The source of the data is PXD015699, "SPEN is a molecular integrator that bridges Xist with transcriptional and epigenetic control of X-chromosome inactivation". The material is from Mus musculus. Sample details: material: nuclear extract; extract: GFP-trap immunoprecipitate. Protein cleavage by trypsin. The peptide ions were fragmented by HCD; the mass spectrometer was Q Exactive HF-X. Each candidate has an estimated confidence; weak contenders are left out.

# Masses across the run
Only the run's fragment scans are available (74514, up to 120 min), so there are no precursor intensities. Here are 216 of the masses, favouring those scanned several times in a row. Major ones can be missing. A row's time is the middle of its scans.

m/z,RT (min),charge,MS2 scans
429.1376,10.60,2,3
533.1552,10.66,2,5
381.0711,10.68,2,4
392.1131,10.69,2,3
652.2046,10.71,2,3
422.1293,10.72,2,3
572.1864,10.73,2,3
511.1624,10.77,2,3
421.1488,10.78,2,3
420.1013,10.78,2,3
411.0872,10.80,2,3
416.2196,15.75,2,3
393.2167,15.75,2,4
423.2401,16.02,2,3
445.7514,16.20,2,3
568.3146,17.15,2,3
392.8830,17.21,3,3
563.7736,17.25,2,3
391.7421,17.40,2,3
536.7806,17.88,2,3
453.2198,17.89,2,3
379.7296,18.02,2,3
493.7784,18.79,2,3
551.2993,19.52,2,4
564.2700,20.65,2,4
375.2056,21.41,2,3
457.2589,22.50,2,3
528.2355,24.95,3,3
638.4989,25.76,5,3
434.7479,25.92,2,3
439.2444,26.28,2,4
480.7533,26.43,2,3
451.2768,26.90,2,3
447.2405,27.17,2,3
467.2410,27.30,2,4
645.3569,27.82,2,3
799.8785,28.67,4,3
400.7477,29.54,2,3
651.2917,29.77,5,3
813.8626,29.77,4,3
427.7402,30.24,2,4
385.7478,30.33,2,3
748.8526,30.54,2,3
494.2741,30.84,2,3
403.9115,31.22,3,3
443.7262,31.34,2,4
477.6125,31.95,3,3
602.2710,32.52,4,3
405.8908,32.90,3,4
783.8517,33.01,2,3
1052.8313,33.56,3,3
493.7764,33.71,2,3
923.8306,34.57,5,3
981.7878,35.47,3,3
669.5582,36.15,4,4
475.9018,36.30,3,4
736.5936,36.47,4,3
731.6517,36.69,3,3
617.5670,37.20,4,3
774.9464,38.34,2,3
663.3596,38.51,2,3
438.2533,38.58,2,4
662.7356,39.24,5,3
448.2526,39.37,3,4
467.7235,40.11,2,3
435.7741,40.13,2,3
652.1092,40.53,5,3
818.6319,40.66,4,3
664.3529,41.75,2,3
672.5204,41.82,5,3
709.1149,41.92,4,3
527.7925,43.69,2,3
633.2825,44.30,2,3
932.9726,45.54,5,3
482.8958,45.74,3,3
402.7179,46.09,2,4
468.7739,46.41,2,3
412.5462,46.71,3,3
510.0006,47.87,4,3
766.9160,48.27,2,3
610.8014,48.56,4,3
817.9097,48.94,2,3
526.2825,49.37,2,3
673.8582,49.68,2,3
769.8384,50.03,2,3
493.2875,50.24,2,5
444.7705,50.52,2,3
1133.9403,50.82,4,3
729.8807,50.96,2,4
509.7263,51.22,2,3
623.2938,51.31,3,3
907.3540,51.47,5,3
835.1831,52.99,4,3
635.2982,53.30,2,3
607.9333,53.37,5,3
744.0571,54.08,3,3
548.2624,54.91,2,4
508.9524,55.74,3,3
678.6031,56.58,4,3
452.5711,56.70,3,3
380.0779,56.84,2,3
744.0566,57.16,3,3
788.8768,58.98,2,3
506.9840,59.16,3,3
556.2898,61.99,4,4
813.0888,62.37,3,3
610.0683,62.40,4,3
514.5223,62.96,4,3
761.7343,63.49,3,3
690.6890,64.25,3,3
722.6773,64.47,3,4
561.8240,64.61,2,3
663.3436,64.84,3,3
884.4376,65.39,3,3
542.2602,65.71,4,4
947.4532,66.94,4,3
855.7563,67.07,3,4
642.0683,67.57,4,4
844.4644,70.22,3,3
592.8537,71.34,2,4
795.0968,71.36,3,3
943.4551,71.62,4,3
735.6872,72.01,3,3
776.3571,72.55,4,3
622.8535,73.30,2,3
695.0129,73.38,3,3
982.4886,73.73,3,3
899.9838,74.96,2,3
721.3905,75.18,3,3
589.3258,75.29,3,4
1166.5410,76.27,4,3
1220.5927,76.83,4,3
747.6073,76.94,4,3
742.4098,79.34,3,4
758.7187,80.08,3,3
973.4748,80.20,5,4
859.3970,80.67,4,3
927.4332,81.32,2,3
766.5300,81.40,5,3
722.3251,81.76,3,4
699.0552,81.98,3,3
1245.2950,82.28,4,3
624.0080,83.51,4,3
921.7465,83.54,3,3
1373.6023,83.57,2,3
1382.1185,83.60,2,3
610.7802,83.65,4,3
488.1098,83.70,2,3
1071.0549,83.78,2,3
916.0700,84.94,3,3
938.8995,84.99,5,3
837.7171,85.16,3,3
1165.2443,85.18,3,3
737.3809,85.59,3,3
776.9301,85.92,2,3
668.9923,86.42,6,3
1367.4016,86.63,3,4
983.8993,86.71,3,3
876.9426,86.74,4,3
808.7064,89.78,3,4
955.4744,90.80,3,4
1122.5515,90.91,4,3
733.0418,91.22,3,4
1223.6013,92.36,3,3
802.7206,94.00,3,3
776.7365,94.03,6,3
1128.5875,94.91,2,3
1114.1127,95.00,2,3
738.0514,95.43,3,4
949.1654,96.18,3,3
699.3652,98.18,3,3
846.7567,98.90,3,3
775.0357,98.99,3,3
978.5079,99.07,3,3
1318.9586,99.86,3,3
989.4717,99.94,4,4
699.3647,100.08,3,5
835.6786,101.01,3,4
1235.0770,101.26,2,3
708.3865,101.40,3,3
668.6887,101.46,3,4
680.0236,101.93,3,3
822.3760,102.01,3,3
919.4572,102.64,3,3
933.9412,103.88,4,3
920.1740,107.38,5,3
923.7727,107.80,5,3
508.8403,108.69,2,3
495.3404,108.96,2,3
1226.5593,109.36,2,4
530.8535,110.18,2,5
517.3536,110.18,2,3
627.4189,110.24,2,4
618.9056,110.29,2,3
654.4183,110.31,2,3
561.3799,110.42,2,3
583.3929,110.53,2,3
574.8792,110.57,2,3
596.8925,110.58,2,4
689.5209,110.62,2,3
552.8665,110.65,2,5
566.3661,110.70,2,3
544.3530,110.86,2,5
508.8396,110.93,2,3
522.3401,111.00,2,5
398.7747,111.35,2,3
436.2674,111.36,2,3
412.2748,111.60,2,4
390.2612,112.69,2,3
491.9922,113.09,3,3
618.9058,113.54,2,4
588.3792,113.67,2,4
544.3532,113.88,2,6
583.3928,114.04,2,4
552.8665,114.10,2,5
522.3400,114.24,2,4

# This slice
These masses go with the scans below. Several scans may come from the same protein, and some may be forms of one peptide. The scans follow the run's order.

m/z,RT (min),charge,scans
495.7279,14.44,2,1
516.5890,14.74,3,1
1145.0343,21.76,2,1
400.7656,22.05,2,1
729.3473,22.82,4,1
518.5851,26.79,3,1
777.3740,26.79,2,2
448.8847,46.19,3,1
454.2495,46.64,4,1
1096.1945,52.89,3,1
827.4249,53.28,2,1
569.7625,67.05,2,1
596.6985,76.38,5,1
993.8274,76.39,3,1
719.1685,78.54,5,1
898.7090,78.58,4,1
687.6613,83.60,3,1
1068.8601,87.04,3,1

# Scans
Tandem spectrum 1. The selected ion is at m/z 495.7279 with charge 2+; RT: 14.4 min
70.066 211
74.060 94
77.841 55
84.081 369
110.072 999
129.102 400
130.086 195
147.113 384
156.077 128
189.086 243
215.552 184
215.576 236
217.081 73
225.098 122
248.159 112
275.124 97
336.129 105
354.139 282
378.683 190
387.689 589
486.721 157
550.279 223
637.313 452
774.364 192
Peptide matches:
1. SEHSGGTSTK (99%)
Assignments:
70.066 211 ?
74.060 94 imm T
77.841 55 ?
84.081 369 imm K-NH3
110.072 999 imm H
129.102 400 y1-H2O
130.086 195 y1-NH3
147.113 384 y1
156.077 128 ?
189.086 243 a2
215.552 184 ?
215.576 236 ?
217.081 73 b2
225.098 122 internal HS
248.159 112 y2
275.124 97 ?
336.129 105 b3-H2O
354.139 282 b3
378.683 190 y8-H2O++
387.689 589 y8++
486.721 157 prec-H2O++
550.279 223 y6
637.313 452 y7
774.364 192 y8

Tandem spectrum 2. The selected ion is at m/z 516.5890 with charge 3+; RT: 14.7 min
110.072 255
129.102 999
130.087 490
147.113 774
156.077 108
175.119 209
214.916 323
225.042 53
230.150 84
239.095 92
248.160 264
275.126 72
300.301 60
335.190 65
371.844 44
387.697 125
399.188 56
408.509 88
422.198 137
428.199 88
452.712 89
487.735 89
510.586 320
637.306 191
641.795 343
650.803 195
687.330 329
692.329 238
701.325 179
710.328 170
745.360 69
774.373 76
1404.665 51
Relative to scan 1, the neutral mass is about 557.30 Da heavier. Recurring here: that scan's y1, y2 and y7. Shifted by that mass: that scan's b2 to 774.373 (b7 here).
Peptide matches:
1. RASSRSEHSGGTSTK (90%)
Assignments:
110.072 255 imm H
129.102 999 y1-H2O
130.087 490 y1-NH3
147.113 774 y1
156.077 108 ?
175.119 209 ?
214.916 323 ?
225.042 53 ?
230.150 84 y2-H2O
239.095 92 ?
248.160 264 y2
275.126 72 ?
300.301 60 ?
335.190 65 y3
371.844 44 ?
387.697 125 b7++
399.188 56 ?
408.509 88 ?
422.198 137 ?
428.199 88 ?
452.712 89 ?
487.735 89 ?
510.586 320 prec-H2O+++
637.306 191 y7
641.795 343 b13-H2O++
650.803 195 b13++
687.330 329 y14-H2O++
692.329 238 b14-H2O++
701.325 179 b14++
710.328 170 ?
745.360 69 ?
774.373 76 b7
1404.665 51 ?

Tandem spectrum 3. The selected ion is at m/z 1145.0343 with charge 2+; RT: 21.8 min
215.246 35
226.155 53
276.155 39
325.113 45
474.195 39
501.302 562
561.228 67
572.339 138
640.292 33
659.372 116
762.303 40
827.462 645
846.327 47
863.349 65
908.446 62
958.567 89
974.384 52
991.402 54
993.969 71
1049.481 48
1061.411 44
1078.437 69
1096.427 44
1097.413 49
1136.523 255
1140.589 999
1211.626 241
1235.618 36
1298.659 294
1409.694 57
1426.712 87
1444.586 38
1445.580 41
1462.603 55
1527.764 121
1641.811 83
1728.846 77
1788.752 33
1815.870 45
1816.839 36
Peptide matches:
1. SSQGNSSNTQSAPSEPASAPKEK (99%)
Assignments:
215.246 35 ?
226.155 53 internal PK
276.155 39 y2
325.113 45 ?
474.195 39 b5
501.302 562 y4
561.228 67 b6
572.339 138 y5
640.292 33 ?
659.372 116 y6
762.303 40 b8
827.462 645 y8
846.327 47 b9-NH3
863.349 65 b9
908.446 62 y18++
958.567 89 ?
974.384 52 b10-NH3
991.402 54 b10
993.969 71 y20++
1049.481 48 y21-NH3++
1061.411 44 b11-NH3
1078.437 69 b11
1096.427 44 ?
1097.413 49 ?
1136.523 255 prec-NH3++
1140.589 999 y11
1211.626 241 y12
1235.618 36 ?
1298.659 294 y13
1409.694 57 y14-NH3
1426.712 87 y14
1444.586 38 b15-H2O
1445.580 41 b15-NH3
1462.603 55 b15
1527.764 121 y15
1641.811 83 y16
1728.846 77 y17
1788.752 33 b19
1815.870 45 y18
1816.839 36 ?

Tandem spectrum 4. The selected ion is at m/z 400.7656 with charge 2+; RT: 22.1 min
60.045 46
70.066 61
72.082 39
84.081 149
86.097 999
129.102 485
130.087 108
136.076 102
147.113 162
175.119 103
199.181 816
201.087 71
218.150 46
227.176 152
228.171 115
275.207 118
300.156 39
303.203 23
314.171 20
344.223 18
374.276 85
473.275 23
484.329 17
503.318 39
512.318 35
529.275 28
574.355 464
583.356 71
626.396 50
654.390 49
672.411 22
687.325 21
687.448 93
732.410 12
Peptide matches:
1. LIAEVKK (99%)
Assignments:
60.045 46 ?
70.066 61 ?
72.082 39 imm V
84.081 149 imm K-NH3
86.097 999 imm L/I
129.102 485 y1-H2O
130.087 108 y1-NH3
136.076 102 ?
147.113 162 y1
175.119 103 ?
199.181 816 a2
201.087 71 internal AE
218.150 46 ?
227.176 152 b2
228.171 115 internal VK
275.207 118 y2
300.156 39 internal AEV
303.203 23 ?
314.171 20 internal IAE
344.223 18 y6++
374.276 85 y3
473.275 23 ?
484.329 17 ?
503.318 39 y4
512.318 35 ?
529.275 28 ?
574.355 464 y5
583.356 71 ?
626.396 50 ?
654.390 49 ?
672.411 22 ?
687.325 21 ?
687.448 93 ?
732.410 12 ?

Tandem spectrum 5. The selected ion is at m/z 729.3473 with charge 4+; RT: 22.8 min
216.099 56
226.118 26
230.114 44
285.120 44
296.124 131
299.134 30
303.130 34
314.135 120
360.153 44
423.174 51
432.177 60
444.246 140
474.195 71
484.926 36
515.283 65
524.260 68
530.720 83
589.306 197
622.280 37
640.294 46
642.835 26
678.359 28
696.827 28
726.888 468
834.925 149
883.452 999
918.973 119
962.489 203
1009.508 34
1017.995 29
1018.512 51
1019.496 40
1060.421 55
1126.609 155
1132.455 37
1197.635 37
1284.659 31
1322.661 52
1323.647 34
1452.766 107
Relative to scan 3, this peptide measures about 625.31 Da heavier. The peaks in common include that scan's b5. Shifted by that mass: scan 3's y4 to 1126.609 (y10 here), y5 to 1197.635 (y11 here), y8 to 1452.766 (y14 here).
Peptide matches:
1. SSQGNSSNTQSAPSEPASAPKEKEAPAEK (99%)
Assignments:
216.099 56 internal SQ
226.118 26 ?
230.114 44 internal TQ
285.120 44 b3-H2O
296.124 131 internal PSE-H2O
299.134 30 ?
303.130 34 b3
314.135 120 internal PSE
360.153 44 b4
423.174 51 ?
432.177 60 ?
444.246 140 y4
474.195 71 b5
484.926 36 y14+++
515.283 65 y5
524.260 68 ?
530.720 83 ?
589.306 197 y17+++
622.280 37 ?
640.294 46 ?
642.835 26 y12++
678.359 28 y13++
696.827 28 ?
726.888 468 y14++
834.925 149 y16++
883.452 999 y17++
918.973 119 y18++
962.489 203 y19++
1009.508 34 ?
1017.995 29 y20-NH3++
1018.512 51 ?
1019.496 40 ?
1060.421 55 b11-H2O
1126.609 155 y10
1132.455 37 b12-NH3
1197.635 37 y11
1284.659 31 ?
1322.661 52 ?
1323.647 34 ?
1452.766 107 y14

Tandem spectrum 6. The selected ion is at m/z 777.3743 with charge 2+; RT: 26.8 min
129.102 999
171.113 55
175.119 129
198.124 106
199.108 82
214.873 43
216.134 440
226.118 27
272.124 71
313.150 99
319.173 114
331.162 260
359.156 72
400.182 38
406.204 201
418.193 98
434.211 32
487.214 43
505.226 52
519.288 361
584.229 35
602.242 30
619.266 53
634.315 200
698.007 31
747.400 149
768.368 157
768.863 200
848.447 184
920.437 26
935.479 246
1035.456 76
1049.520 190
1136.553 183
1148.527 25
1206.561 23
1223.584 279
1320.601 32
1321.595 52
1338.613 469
Peptide matches:
1. SKDSSNSTLDLSGSR (99%)
Assignments:
129.102 999 ?
171.113 55 ?
175.119 129 y1
198.124 106 b2-H2O
199.108 82 b2-NH3
214.873 43 ?
216.134 440 b2
226.118 27 ?
272.124 71 ?
313.150 99 b3-H2O
319.173 114 y3
331.162 260 b3
359.156 72 ?
400.182 38 b4-H2O
406.204 201 y4
418.193 98 b4
434.211 32 ?
487.214 43 b5-H2O
505.226 52 b5
519.288 361 y5
584.229 35 ?
602.242 30 b6-NH3
619.266 53 b6
634.315 200 y6
698.007 31 ?
747.400 149 y7
768.368 157 prec-H2O++
768.863 200 prec-NH3++
848.447 184 y8
920.437 26 b9
935.479 246 y9
1035.456 76 b10
1049.520 190 y10
1136.553 183 y11
1148.527 25 ?
1206.561 23 y12-NH3
1223.584 279 y12
1320.601 32 y13-H2O
1321.595 52 y13-NH3
1338.613 469 y13

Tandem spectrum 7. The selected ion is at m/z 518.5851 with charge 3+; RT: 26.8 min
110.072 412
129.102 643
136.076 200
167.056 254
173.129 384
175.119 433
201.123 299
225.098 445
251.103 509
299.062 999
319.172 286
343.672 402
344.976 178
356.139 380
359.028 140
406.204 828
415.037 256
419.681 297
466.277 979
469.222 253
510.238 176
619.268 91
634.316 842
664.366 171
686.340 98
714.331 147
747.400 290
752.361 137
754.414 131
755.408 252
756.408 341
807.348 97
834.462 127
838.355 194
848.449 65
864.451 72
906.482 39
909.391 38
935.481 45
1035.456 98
The same neutral mass as scan 6, at another charge and at about the same time. The peaks in common include that scan's b10, y1, y3, y4, y6, y7, y8 and y9.
Peptide matches:
1. SKDSSNSTLDLSGSR (99%)
Assignments:
110.072 412 ?
129.102 643 ?
136.076 200 ?
167.056 254 ?
173.129 384 ?
175.119 433 y1
201.123 299 ?
225.098 445 ?
251.103 509 ?
299.062 999 ?
319.172 286 y3
343.672 402 ?
344.976 178 ?
356.139 380 ?
359.028 140 ?
406.204 828 y4
415.037 256 ?
419.681 297 ?
466.277 979 ?
469.222 253 ?
510.238 176 ?
619.268 91 b6
634.316 842 y6
664.366 171 ?
686.340 98 ?
714.331 147 ?
747.400 290 y7
752.361 137 ?
754.414 131 ?
755.408 252 ?
756.408 341 ?
807.348 97 b8
834.462 127 ?
838.355 194 ?
848.449 65 y8
864.451 72 ?
906.482 39 ?
909.391 38 ?
935.481 45 y9
1035.456 98 b10

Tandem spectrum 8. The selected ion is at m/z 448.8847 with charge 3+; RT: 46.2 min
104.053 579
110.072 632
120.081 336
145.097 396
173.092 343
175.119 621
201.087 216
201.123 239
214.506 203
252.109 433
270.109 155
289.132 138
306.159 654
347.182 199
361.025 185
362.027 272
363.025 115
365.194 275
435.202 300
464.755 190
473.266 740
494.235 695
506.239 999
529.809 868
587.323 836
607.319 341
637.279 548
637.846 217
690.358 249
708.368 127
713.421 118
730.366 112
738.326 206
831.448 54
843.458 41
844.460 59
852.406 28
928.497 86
Peptide matches:
1. HNLELTMAEMR (99%)
Assignments:
104.053 579 imm M
110.072 632 imm H
120.081 336 ?
145.097 396 ?
173.092 343 internal AE-CO
175.119 621 y1
201.087 216 internal AE
201.123 239 ?
214.506 203 ?
252.109 433 b2
270.109 155 ?
289.132 138 y2-NH3
306.159 654 y2
347.182 199 b3-H2O
361.025 185 ?
362.027 272 ?
363.025 115 ?
365.194 275 b3
435.202 300 y3
464.755 190 ?
473.266 740 ?
494.235 695 b4
506.239 999 y4
529.809 868 ?
587.323 836 ?
607.319 341 b5
637.279 548 y5
637.846 217 ?
690.358 249 b6-H2O
708.368 127 b6
713.421 118 ?
730.366 112 ?
738.326 206 y6
831.448 54 ?
843.458 41 ?
844.460 59 ?
852.406 28 ?
928.497 86 ?

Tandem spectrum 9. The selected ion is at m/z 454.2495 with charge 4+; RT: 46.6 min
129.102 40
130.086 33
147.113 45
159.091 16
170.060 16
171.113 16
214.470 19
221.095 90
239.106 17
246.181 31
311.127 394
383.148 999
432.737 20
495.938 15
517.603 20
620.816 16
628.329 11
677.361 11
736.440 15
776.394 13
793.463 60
Peptide matches:
1. QSLEQERDRLIAEVK (85%)
Assignments:
129.102 40 y1-H2O
130.086 33 y1-NH3
147.113 45 y1
159.091 16 ?
170.060 16 ?
171.113 16 ?
214.470 19 ?
221.095 90 ?
239.106 17 ?
246.181 31 y2
311.127 394 ?
383.148 999 ?
432.737 20 ?
495.938 15 y12+++
517.603 20 ?
620.816 16 ?
628.329 11 b10++
677.361 11 ?
736.440 15 ?
776.394 13 b13-NH3++
793.463 60 ?

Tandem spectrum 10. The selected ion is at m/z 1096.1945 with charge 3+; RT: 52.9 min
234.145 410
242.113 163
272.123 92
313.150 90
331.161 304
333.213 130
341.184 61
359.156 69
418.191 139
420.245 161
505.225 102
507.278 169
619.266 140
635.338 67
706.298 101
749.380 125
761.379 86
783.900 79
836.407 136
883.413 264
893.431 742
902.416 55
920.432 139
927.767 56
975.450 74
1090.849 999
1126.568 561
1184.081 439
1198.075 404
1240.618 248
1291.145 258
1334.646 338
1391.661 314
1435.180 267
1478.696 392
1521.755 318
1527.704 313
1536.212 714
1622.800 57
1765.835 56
Compared with scan 6, the neutral mass is about 1732.83 Da heavier. Recurring here: that scan's b3, b4, b5, b6 and b9.
Peptide matches:
1. SKDSSNSTLDLSGSRETPSSMLLGSNQSSVSK (99%)
Assignments:
234.145 410 y2
242.113 163 ?
272.123 92 internal PSS
313.150 90 b3-H2O
331.161 304 b3
333.213 130 y3
341.184 61 ?
359.156 69 ?
418.191 139 b4
420.245 161 y4
505.225 102 b5
507.278 169 y5
619.266 140 b6
635.338 67 y6
706.298 101 b7
749.380 125 y7
761.379 86 y15++
783.900 79 ?
836.407 136 y8
883.413 264 b17++
893.431 742 y9
902.416 55 b9-H2O
920.432 139 b9
927.767 56 ?
975.450 74 b19++
1090.849 999 ?
1126.568 561 y22++
1184.081 439 y23++
1198.075 404 ?
1240.618 248 y24++
1291.145 258 y25++
1334.646 338 y26++
1391.661 314 y27++
1435.180 267 y28++
1478.696 392 y29++
1521.755 318 y15
1527.704 313 y30-NH3++
1536.212 714 y30++
1622.800 57 y16
1765.835 56 b17

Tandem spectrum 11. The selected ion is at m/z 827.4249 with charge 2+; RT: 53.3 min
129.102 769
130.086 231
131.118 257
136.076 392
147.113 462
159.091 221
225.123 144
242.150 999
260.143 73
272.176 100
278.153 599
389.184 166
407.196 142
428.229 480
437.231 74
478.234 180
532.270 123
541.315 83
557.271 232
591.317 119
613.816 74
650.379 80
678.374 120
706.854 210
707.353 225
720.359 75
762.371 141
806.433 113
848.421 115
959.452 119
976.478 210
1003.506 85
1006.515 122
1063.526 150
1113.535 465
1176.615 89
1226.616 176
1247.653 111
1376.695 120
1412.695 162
Peptide matches:
1. LQWLHQQELAEMK (99%)
Assignments:
129.102 769 y1-H2O
130.086 231 y1-NH3
131.118 257 ?
136.076 392 ?
147.113 462 y1
159.091 221 imm W
225.123 144 b2-NH3
242.150 999 b2
260.143 73 y2-H2O
272.176 100 ?
278.153 599 y2
389.184 166 y3-H2O
407.196 142 y3
428.229 480 b3
437.231 74 internal WLH
478.234 180 y4
532.270 123 b8++
541.315 83 b4
557.271 232 y9++
591.317 119 y5
613.816 74 y10++
650.379 80 a5
678.374 120 b5
706.854 210 y11++
707.353 225 y11++ isotope
720.359 75 y6
762.371 141 y12-NH3++
806.433 113 b6
848.421 115 y7
959.452 119 y8-NH3
976.478 210 y8
1003.506 85 ?
1006.515 122 ?
1063.526 150 b8
1113.535 465 y9
1176.615 89 b9
1226.616 176 y10
1247.653 111 b10
1376.695 120 b11
1412.695 162 y11

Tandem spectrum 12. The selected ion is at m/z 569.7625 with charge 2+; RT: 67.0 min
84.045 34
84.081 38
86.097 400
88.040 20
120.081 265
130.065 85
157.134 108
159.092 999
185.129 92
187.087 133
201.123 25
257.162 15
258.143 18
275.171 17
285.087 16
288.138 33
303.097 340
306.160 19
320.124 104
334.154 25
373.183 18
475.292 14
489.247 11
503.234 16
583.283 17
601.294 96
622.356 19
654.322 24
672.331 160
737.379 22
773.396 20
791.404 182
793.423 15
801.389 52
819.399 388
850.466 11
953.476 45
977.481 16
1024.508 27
Peptide matches:
1. ESRLDAFWD (99%)
Assignments:
84.045 34 imm E-H2O
84.081 38 ?
86.097 400 imm L/I
88.040 20 imm D
120.081 265 imm F
130.065 85 ?
157.134 108 ?
159.092 999 imm W
185.129 92 ?
187.087 133 ?
201.123 25 ?
257.162 15 ?
258.143 18 ?
275.171 17 ?
285.087 16 ?
288.138 33 ?
303.097 340 ?
306.160 19 internal FW-CO
320.124 104 y2
334.154 25 internal FW
373.183 18 b3
475.292 14 ?
489.247 11 ?
503.234 16 ?
583.283 17 b5-H2O
601.294 96 b5
622.356 19 ?
654.322 24 b6-H2O
672.331 160 b6
737.379 22 ?
773.396 20 ?
791.404 182 a7
793.423 15 ?
801.389 52 b7-H2O
819.399 388 b7
850.466 11 ?
953.476 45 ?
977.481 16 ?
1024.508 27 ?

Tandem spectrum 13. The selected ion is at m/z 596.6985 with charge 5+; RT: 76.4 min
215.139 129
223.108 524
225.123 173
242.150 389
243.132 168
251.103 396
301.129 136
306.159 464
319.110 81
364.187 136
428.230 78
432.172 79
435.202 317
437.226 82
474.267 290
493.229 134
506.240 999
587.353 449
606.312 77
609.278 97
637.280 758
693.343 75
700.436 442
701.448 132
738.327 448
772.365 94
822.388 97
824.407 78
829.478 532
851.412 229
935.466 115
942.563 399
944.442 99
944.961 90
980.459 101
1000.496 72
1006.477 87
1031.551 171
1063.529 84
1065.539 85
Relative to scan 11, the neutral mass is about 1325.62 Da heavier. Shared peaks include scan 11's b2, b3 and b8.
Peptide matches:
1. LQWLHQQELAEMKHNLELTMAEMR (90%)
Assignments:
215.139 129 internal LT
223.108 524 ?
225.123 173 b2-NH3
242.150 389 b2
243.132 168 internal EL
251.103 396 ?
301.129 136 ?
306.159 464 y2
319.110 81 ?
364.187 136 ?
428.230 78 b3
432.172 79 ?
435.202 317 y3
437.226 82 ?
474.267 290 ?
493.229 134 ?
506.240 999 y4
587.353 449 ?
606.312 77 ?
609.278 97 ?
637.280 758 y5
693.343 75 ?
700.436 442 ?
701.448 132 ?
738.327 448 y6
772.365 94 ?
822.388 97 ?
824.407 78 ?
829.478 532 ?
851.412 229 y7
935.466 115 ?
942.563 399 ?
944.442 99 ?
944.961 90 ?
980.459 101 y8
1000.496 72 ?
1006.477 87 ?
1031.551 171 ?
1063.529 84 b8
1065.539 85 ?
Probably co-isolated: SYLEILAEVR (2+, m/z 596.83): 251.103 [b2]; 364.187 [b3]; 474.267 [y4]; 493.229 [b4]; 587.353 [y5]; 606.312 [b5]; 700.436 [y6]; 829.478 [y7]; 942.563 [y8]

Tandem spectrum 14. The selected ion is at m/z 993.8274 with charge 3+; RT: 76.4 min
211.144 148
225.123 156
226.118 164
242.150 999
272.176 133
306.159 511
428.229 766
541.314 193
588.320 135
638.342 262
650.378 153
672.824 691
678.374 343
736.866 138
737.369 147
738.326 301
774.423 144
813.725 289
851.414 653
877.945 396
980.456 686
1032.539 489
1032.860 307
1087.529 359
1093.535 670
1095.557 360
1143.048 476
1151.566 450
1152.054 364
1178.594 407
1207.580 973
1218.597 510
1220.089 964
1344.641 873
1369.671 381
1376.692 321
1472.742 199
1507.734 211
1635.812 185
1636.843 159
Same neutral mass as scan 13, at another charge and at about the same time. The peaks in common include that scan's b2, b3, y2, y6, y7 and y8.
Peptide matches:
1. LQWLHQQELAEMKHNLELTMAEMR (99%)
Assignments:
211.144 148 ?
225.123 156 b2-NH3
226.118 164 ?
242.150 999 b2
272.176 133 ?
306.159 511 y2
428.229 766 b3
541.314 193 b4
588.320 135 ?
638.342 262 ?
650.378 153 a5
672.824 691 y11++
678.374 343 b5
736.866 138 y12++
737.369 147 y12++ isotope
738.326 301 y6
774.423 144 ?
813.725 289 ?
851.414 653 y7
877.945 396 b14-H2O++
980.456 686 y8
1032.539 489 ?
1032.860 307 ?
1087.529 359 y18++
1093.535 670 y9
1095.557 360 ?
1143.048 476 y19-NH3++
1151.566 450 y19++
1152.054 364 ?
1178.594 407 ?
1207.580 973 y10
1218.597 510 ?
1220.089 964 y20++
1344.641 873 y11
1369.671 381 y22++
1376.692 321 b11
1472.742 199 y12
1507.734 211 b12
1635.812 185 b13
1636.843 159 ?

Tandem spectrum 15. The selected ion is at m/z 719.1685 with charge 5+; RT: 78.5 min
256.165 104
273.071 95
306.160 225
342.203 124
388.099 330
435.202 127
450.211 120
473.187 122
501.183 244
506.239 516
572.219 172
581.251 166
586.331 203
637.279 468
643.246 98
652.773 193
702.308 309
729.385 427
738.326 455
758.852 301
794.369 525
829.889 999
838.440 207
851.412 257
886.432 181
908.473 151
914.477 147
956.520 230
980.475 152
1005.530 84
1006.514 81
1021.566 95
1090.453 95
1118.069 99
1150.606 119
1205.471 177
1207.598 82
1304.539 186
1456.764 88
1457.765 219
Against scan 14, this peptide measures about 612.35 Da heavier. Shared peaks include that scan's y2, y6 and y7.
Peptide matches:
1. IEIEKLQWLHQQELAEMKHNLELTMAEMR (90%)
Assignments:
256.165 104 ?
273.071 95 ?
306.160 225 y2
342.203 124 ?
388.099 330 ?
435.202 127 y3
450.211 120 ?
473.187 122 ?
501.183 244 ?
506.239 516 y4
572.219 172 ?
581.251 166 ?
586.331 203 ?
637.279 468 y5
643.246 98 ?
652.773 193 ?
702.308 309 ?
729.385 427 ?
738.326 455 y6
758.852 301 ?
794.369 525 ?
829.889 999 ?
838.440 207 b13++
851.412 257 y7
886.432 181 ?
908.473 151 ?
914.477 147 b22+++
956.520 230 ?
980.475 152 ?
1005.530 84 ?
1006.514 81 ?
1021.566 95 ?
1090.453 95 ?
1118.069 99 ?
1150.606 119 ?
1205.471 177 ?
1207.598 82 ?
1304.539 186 ?
1456.764 88 ?
1457.765 219 ?

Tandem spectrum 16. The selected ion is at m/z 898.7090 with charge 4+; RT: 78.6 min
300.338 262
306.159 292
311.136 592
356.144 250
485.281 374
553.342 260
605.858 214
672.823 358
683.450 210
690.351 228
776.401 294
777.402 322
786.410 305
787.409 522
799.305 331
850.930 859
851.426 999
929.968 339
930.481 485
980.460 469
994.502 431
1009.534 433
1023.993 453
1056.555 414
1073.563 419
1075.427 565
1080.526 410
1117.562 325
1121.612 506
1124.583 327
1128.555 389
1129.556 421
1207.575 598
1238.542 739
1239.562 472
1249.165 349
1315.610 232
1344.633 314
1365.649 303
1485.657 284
Against scan 14, the neutral mass is about 612.35 Da heavier. The peaks in common include scan 14's y2, y8, y10, y11 and y11++.
Peptide matches:
1. IEIEKLQWLHQQELAEMKHNLELTMAEMR (60%)
Assignments:
300.338 262 ?
306.159 292 y2
311.136 592 ?
356.144 250 ?
485.281 374 ?
553.342 260 ?
605.858 214 ?
672.823 358 y11++
683.450 210 ?
690.351 228 ?
776.401 294 ?
777.402 322 ?
786.410 305 ?
787.409 522 ?
799.305 331 ?
850.930 859 ?
851.426 999 ?
929.968 339 ?
930.481 485 ?
980.460 469 y8
994.502 431 ?
1009.534 433 ?
1023.993 453 ?
1056.555 414 ?
1073.563 419 ?
1075.427 565 ?
1080.526 410 ?
1117.562 325 ?
1121.612 506 ?
1124.583 327 b18++
1128.555 389 ?
1129.556 421 ?
1207.575 598 y10
1238.542 739 ?
1239.562 472 ?
1249.165 349 ?
1315.610 232 ?
1344.633 314 y11
1365.649 303 ?
1485.657 284 ?

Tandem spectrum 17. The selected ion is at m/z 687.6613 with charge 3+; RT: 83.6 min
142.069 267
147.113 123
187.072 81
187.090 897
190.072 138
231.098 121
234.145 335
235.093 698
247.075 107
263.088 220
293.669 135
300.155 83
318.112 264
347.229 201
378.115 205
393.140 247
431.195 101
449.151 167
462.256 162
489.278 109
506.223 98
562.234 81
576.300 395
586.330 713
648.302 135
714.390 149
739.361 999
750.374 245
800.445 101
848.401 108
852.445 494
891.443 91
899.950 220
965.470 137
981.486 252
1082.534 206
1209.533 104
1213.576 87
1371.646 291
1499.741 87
Peptide matches:
1. MMDAIKGTMTEIYNDLSK (99%)
Assignments:
142.069 267 ?
147.113 123 y1
187.072 81 internal DA
187.090 897 ?
190.072 138 ?
231.098 121 internal TE
234.145 335 y2
235.093 698 a2
247.075 107 internal MD
263.088 220 b2
293.669 135 ?
300.155 83 internal DAI
318.112 264 internal MDA
347.229 201 y3
378.115 205 b3
393.140 247 internal YND
431.195 101 internal MDAI
449.151 167 b4
462.256 162 y4
489.278 109 ?
506.223 98 internal IYND
562.234 81 b5
576.300 395 y5
586.330 713 ?
648.302 135 ?
714.390 149 ?
739.361 999 y6
750.374 245 y13++
800.445 101 ?
848.401 108 b8
852.445 494 y7
891.443 91 y16-NH3++
899.950 220 y16++
965.470 137 y17++
981.486 252 y8
1082.534 206 y9
1209.533 104 b11
1213.576 87 y10
1371.646 291 y12
1499.741 87 y13

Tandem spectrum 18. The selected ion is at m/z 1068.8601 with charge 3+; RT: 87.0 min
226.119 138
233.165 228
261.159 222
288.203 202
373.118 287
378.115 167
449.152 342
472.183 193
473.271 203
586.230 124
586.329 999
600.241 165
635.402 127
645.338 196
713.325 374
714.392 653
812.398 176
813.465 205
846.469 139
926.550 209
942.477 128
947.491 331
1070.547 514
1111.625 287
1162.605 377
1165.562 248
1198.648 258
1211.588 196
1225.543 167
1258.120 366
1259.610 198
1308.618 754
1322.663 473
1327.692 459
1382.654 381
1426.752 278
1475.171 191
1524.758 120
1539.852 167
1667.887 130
Peptide matches:
1. MMDAIKGTMTEIYNDLSKNTTGSTIAEIR (60%)
Assignments:
226.119 138 ?
233.165 228 ?
261.159 222 ?
288.203 202 y2
373.118 287 ?
378.115 167 b3
449.152 342 b4
472.183 193 ?
473.271 203 ?
586.230 124 ?
586.329 999 ?
600.241 165 ?
635.402 127 ?
645.338 196 ?
713.325 374 ?
714.392 653 ?
812.398 176 ?
813.465 205 ?
846.469 139 y8
926.550 209 ?
942.477 128 ?
947.491 331 ?
1070.547 514 ?
1111.625 287 ?
1162.605 377 y11
1165.562 248 ?
1198.648 258 ?
1211.588 196 ?
1225.543 167 ?
1258.120 366 y23++
1259.610 198 ?
1308.618 754 ?
1322.663 473 ?
1327.692 459 ?
1382.654 381 ?
1426.752 278 ?
1475.171 191 ?
1524.758 120 ?
1539.852 167 ?
1667.887 130 ?

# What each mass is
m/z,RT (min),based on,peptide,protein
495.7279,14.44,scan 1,SEHSGGTSTK,Zmynd8
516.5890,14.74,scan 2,RASSRSEHSGGTSTK,Zmynd8
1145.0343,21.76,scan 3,SSQGNSSNTQSAPSEPASAPKEK,Zmynd8
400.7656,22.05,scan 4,LIAEVKK,Zmynd8
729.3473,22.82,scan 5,SSQGNSSNTQSAPSEPASAPKEKEAPAEK,Zmynd8
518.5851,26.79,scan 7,SKDSSNSTLDLSGSR,Zmynd8
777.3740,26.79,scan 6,SKDSSNSTLDLSGSR,Zmynd8
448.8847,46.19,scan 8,HNLELTMAEMR,Zmynd8
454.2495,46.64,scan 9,QSLEQERDRLIAEVK,Zmynd8
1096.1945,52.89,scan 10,SKDSSNSTLDLSGSRETPSSMLLGSNQSSVSK,Zmynd8
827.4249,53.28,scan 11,LQWLHQQELAEMK,Zmynd8
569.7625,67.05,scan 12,ESRLDAFWD,Zmynd8
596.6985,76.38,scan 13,LQWLHQQELAEMKHNLELTMAEMR,Zmynd8
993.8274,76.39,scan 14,LQWLHQQELAEMKHNLELTMAEMR,Zmynd8
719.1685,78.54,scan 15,IEIEKLQWLHQQELAEMKHNLELTMAEMR,Zmynd8
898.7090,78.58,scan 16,IEIEKLQWLHQQELAEMKHNLELTMAEMR (uncertain),"Zmynd8, if the peptide is right"
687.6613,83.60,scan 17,MMDAIKGTMTEIYNDLSK,Zmynd8
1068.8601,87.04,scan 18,MMDAIKGTMTEIYNDLSKNTTGSTIAEIR (uncertain),"Zmynd8, if the peptide is right"

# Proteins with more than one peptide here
- Scans 1, 2, 3, 4, 5, 6, 7, 8, 9, 10, 11, 12, 13, 14, 15 and 17: 14 peptides of Protein kinase C binding protein 1 (Zmynd8, Q80Y82). These scans cover residues 969-986, 1001-1045, 1121-1181, 1224-1238 and 1247-1255 of its 1255 residues. Scans 16 and 18 may belong here too.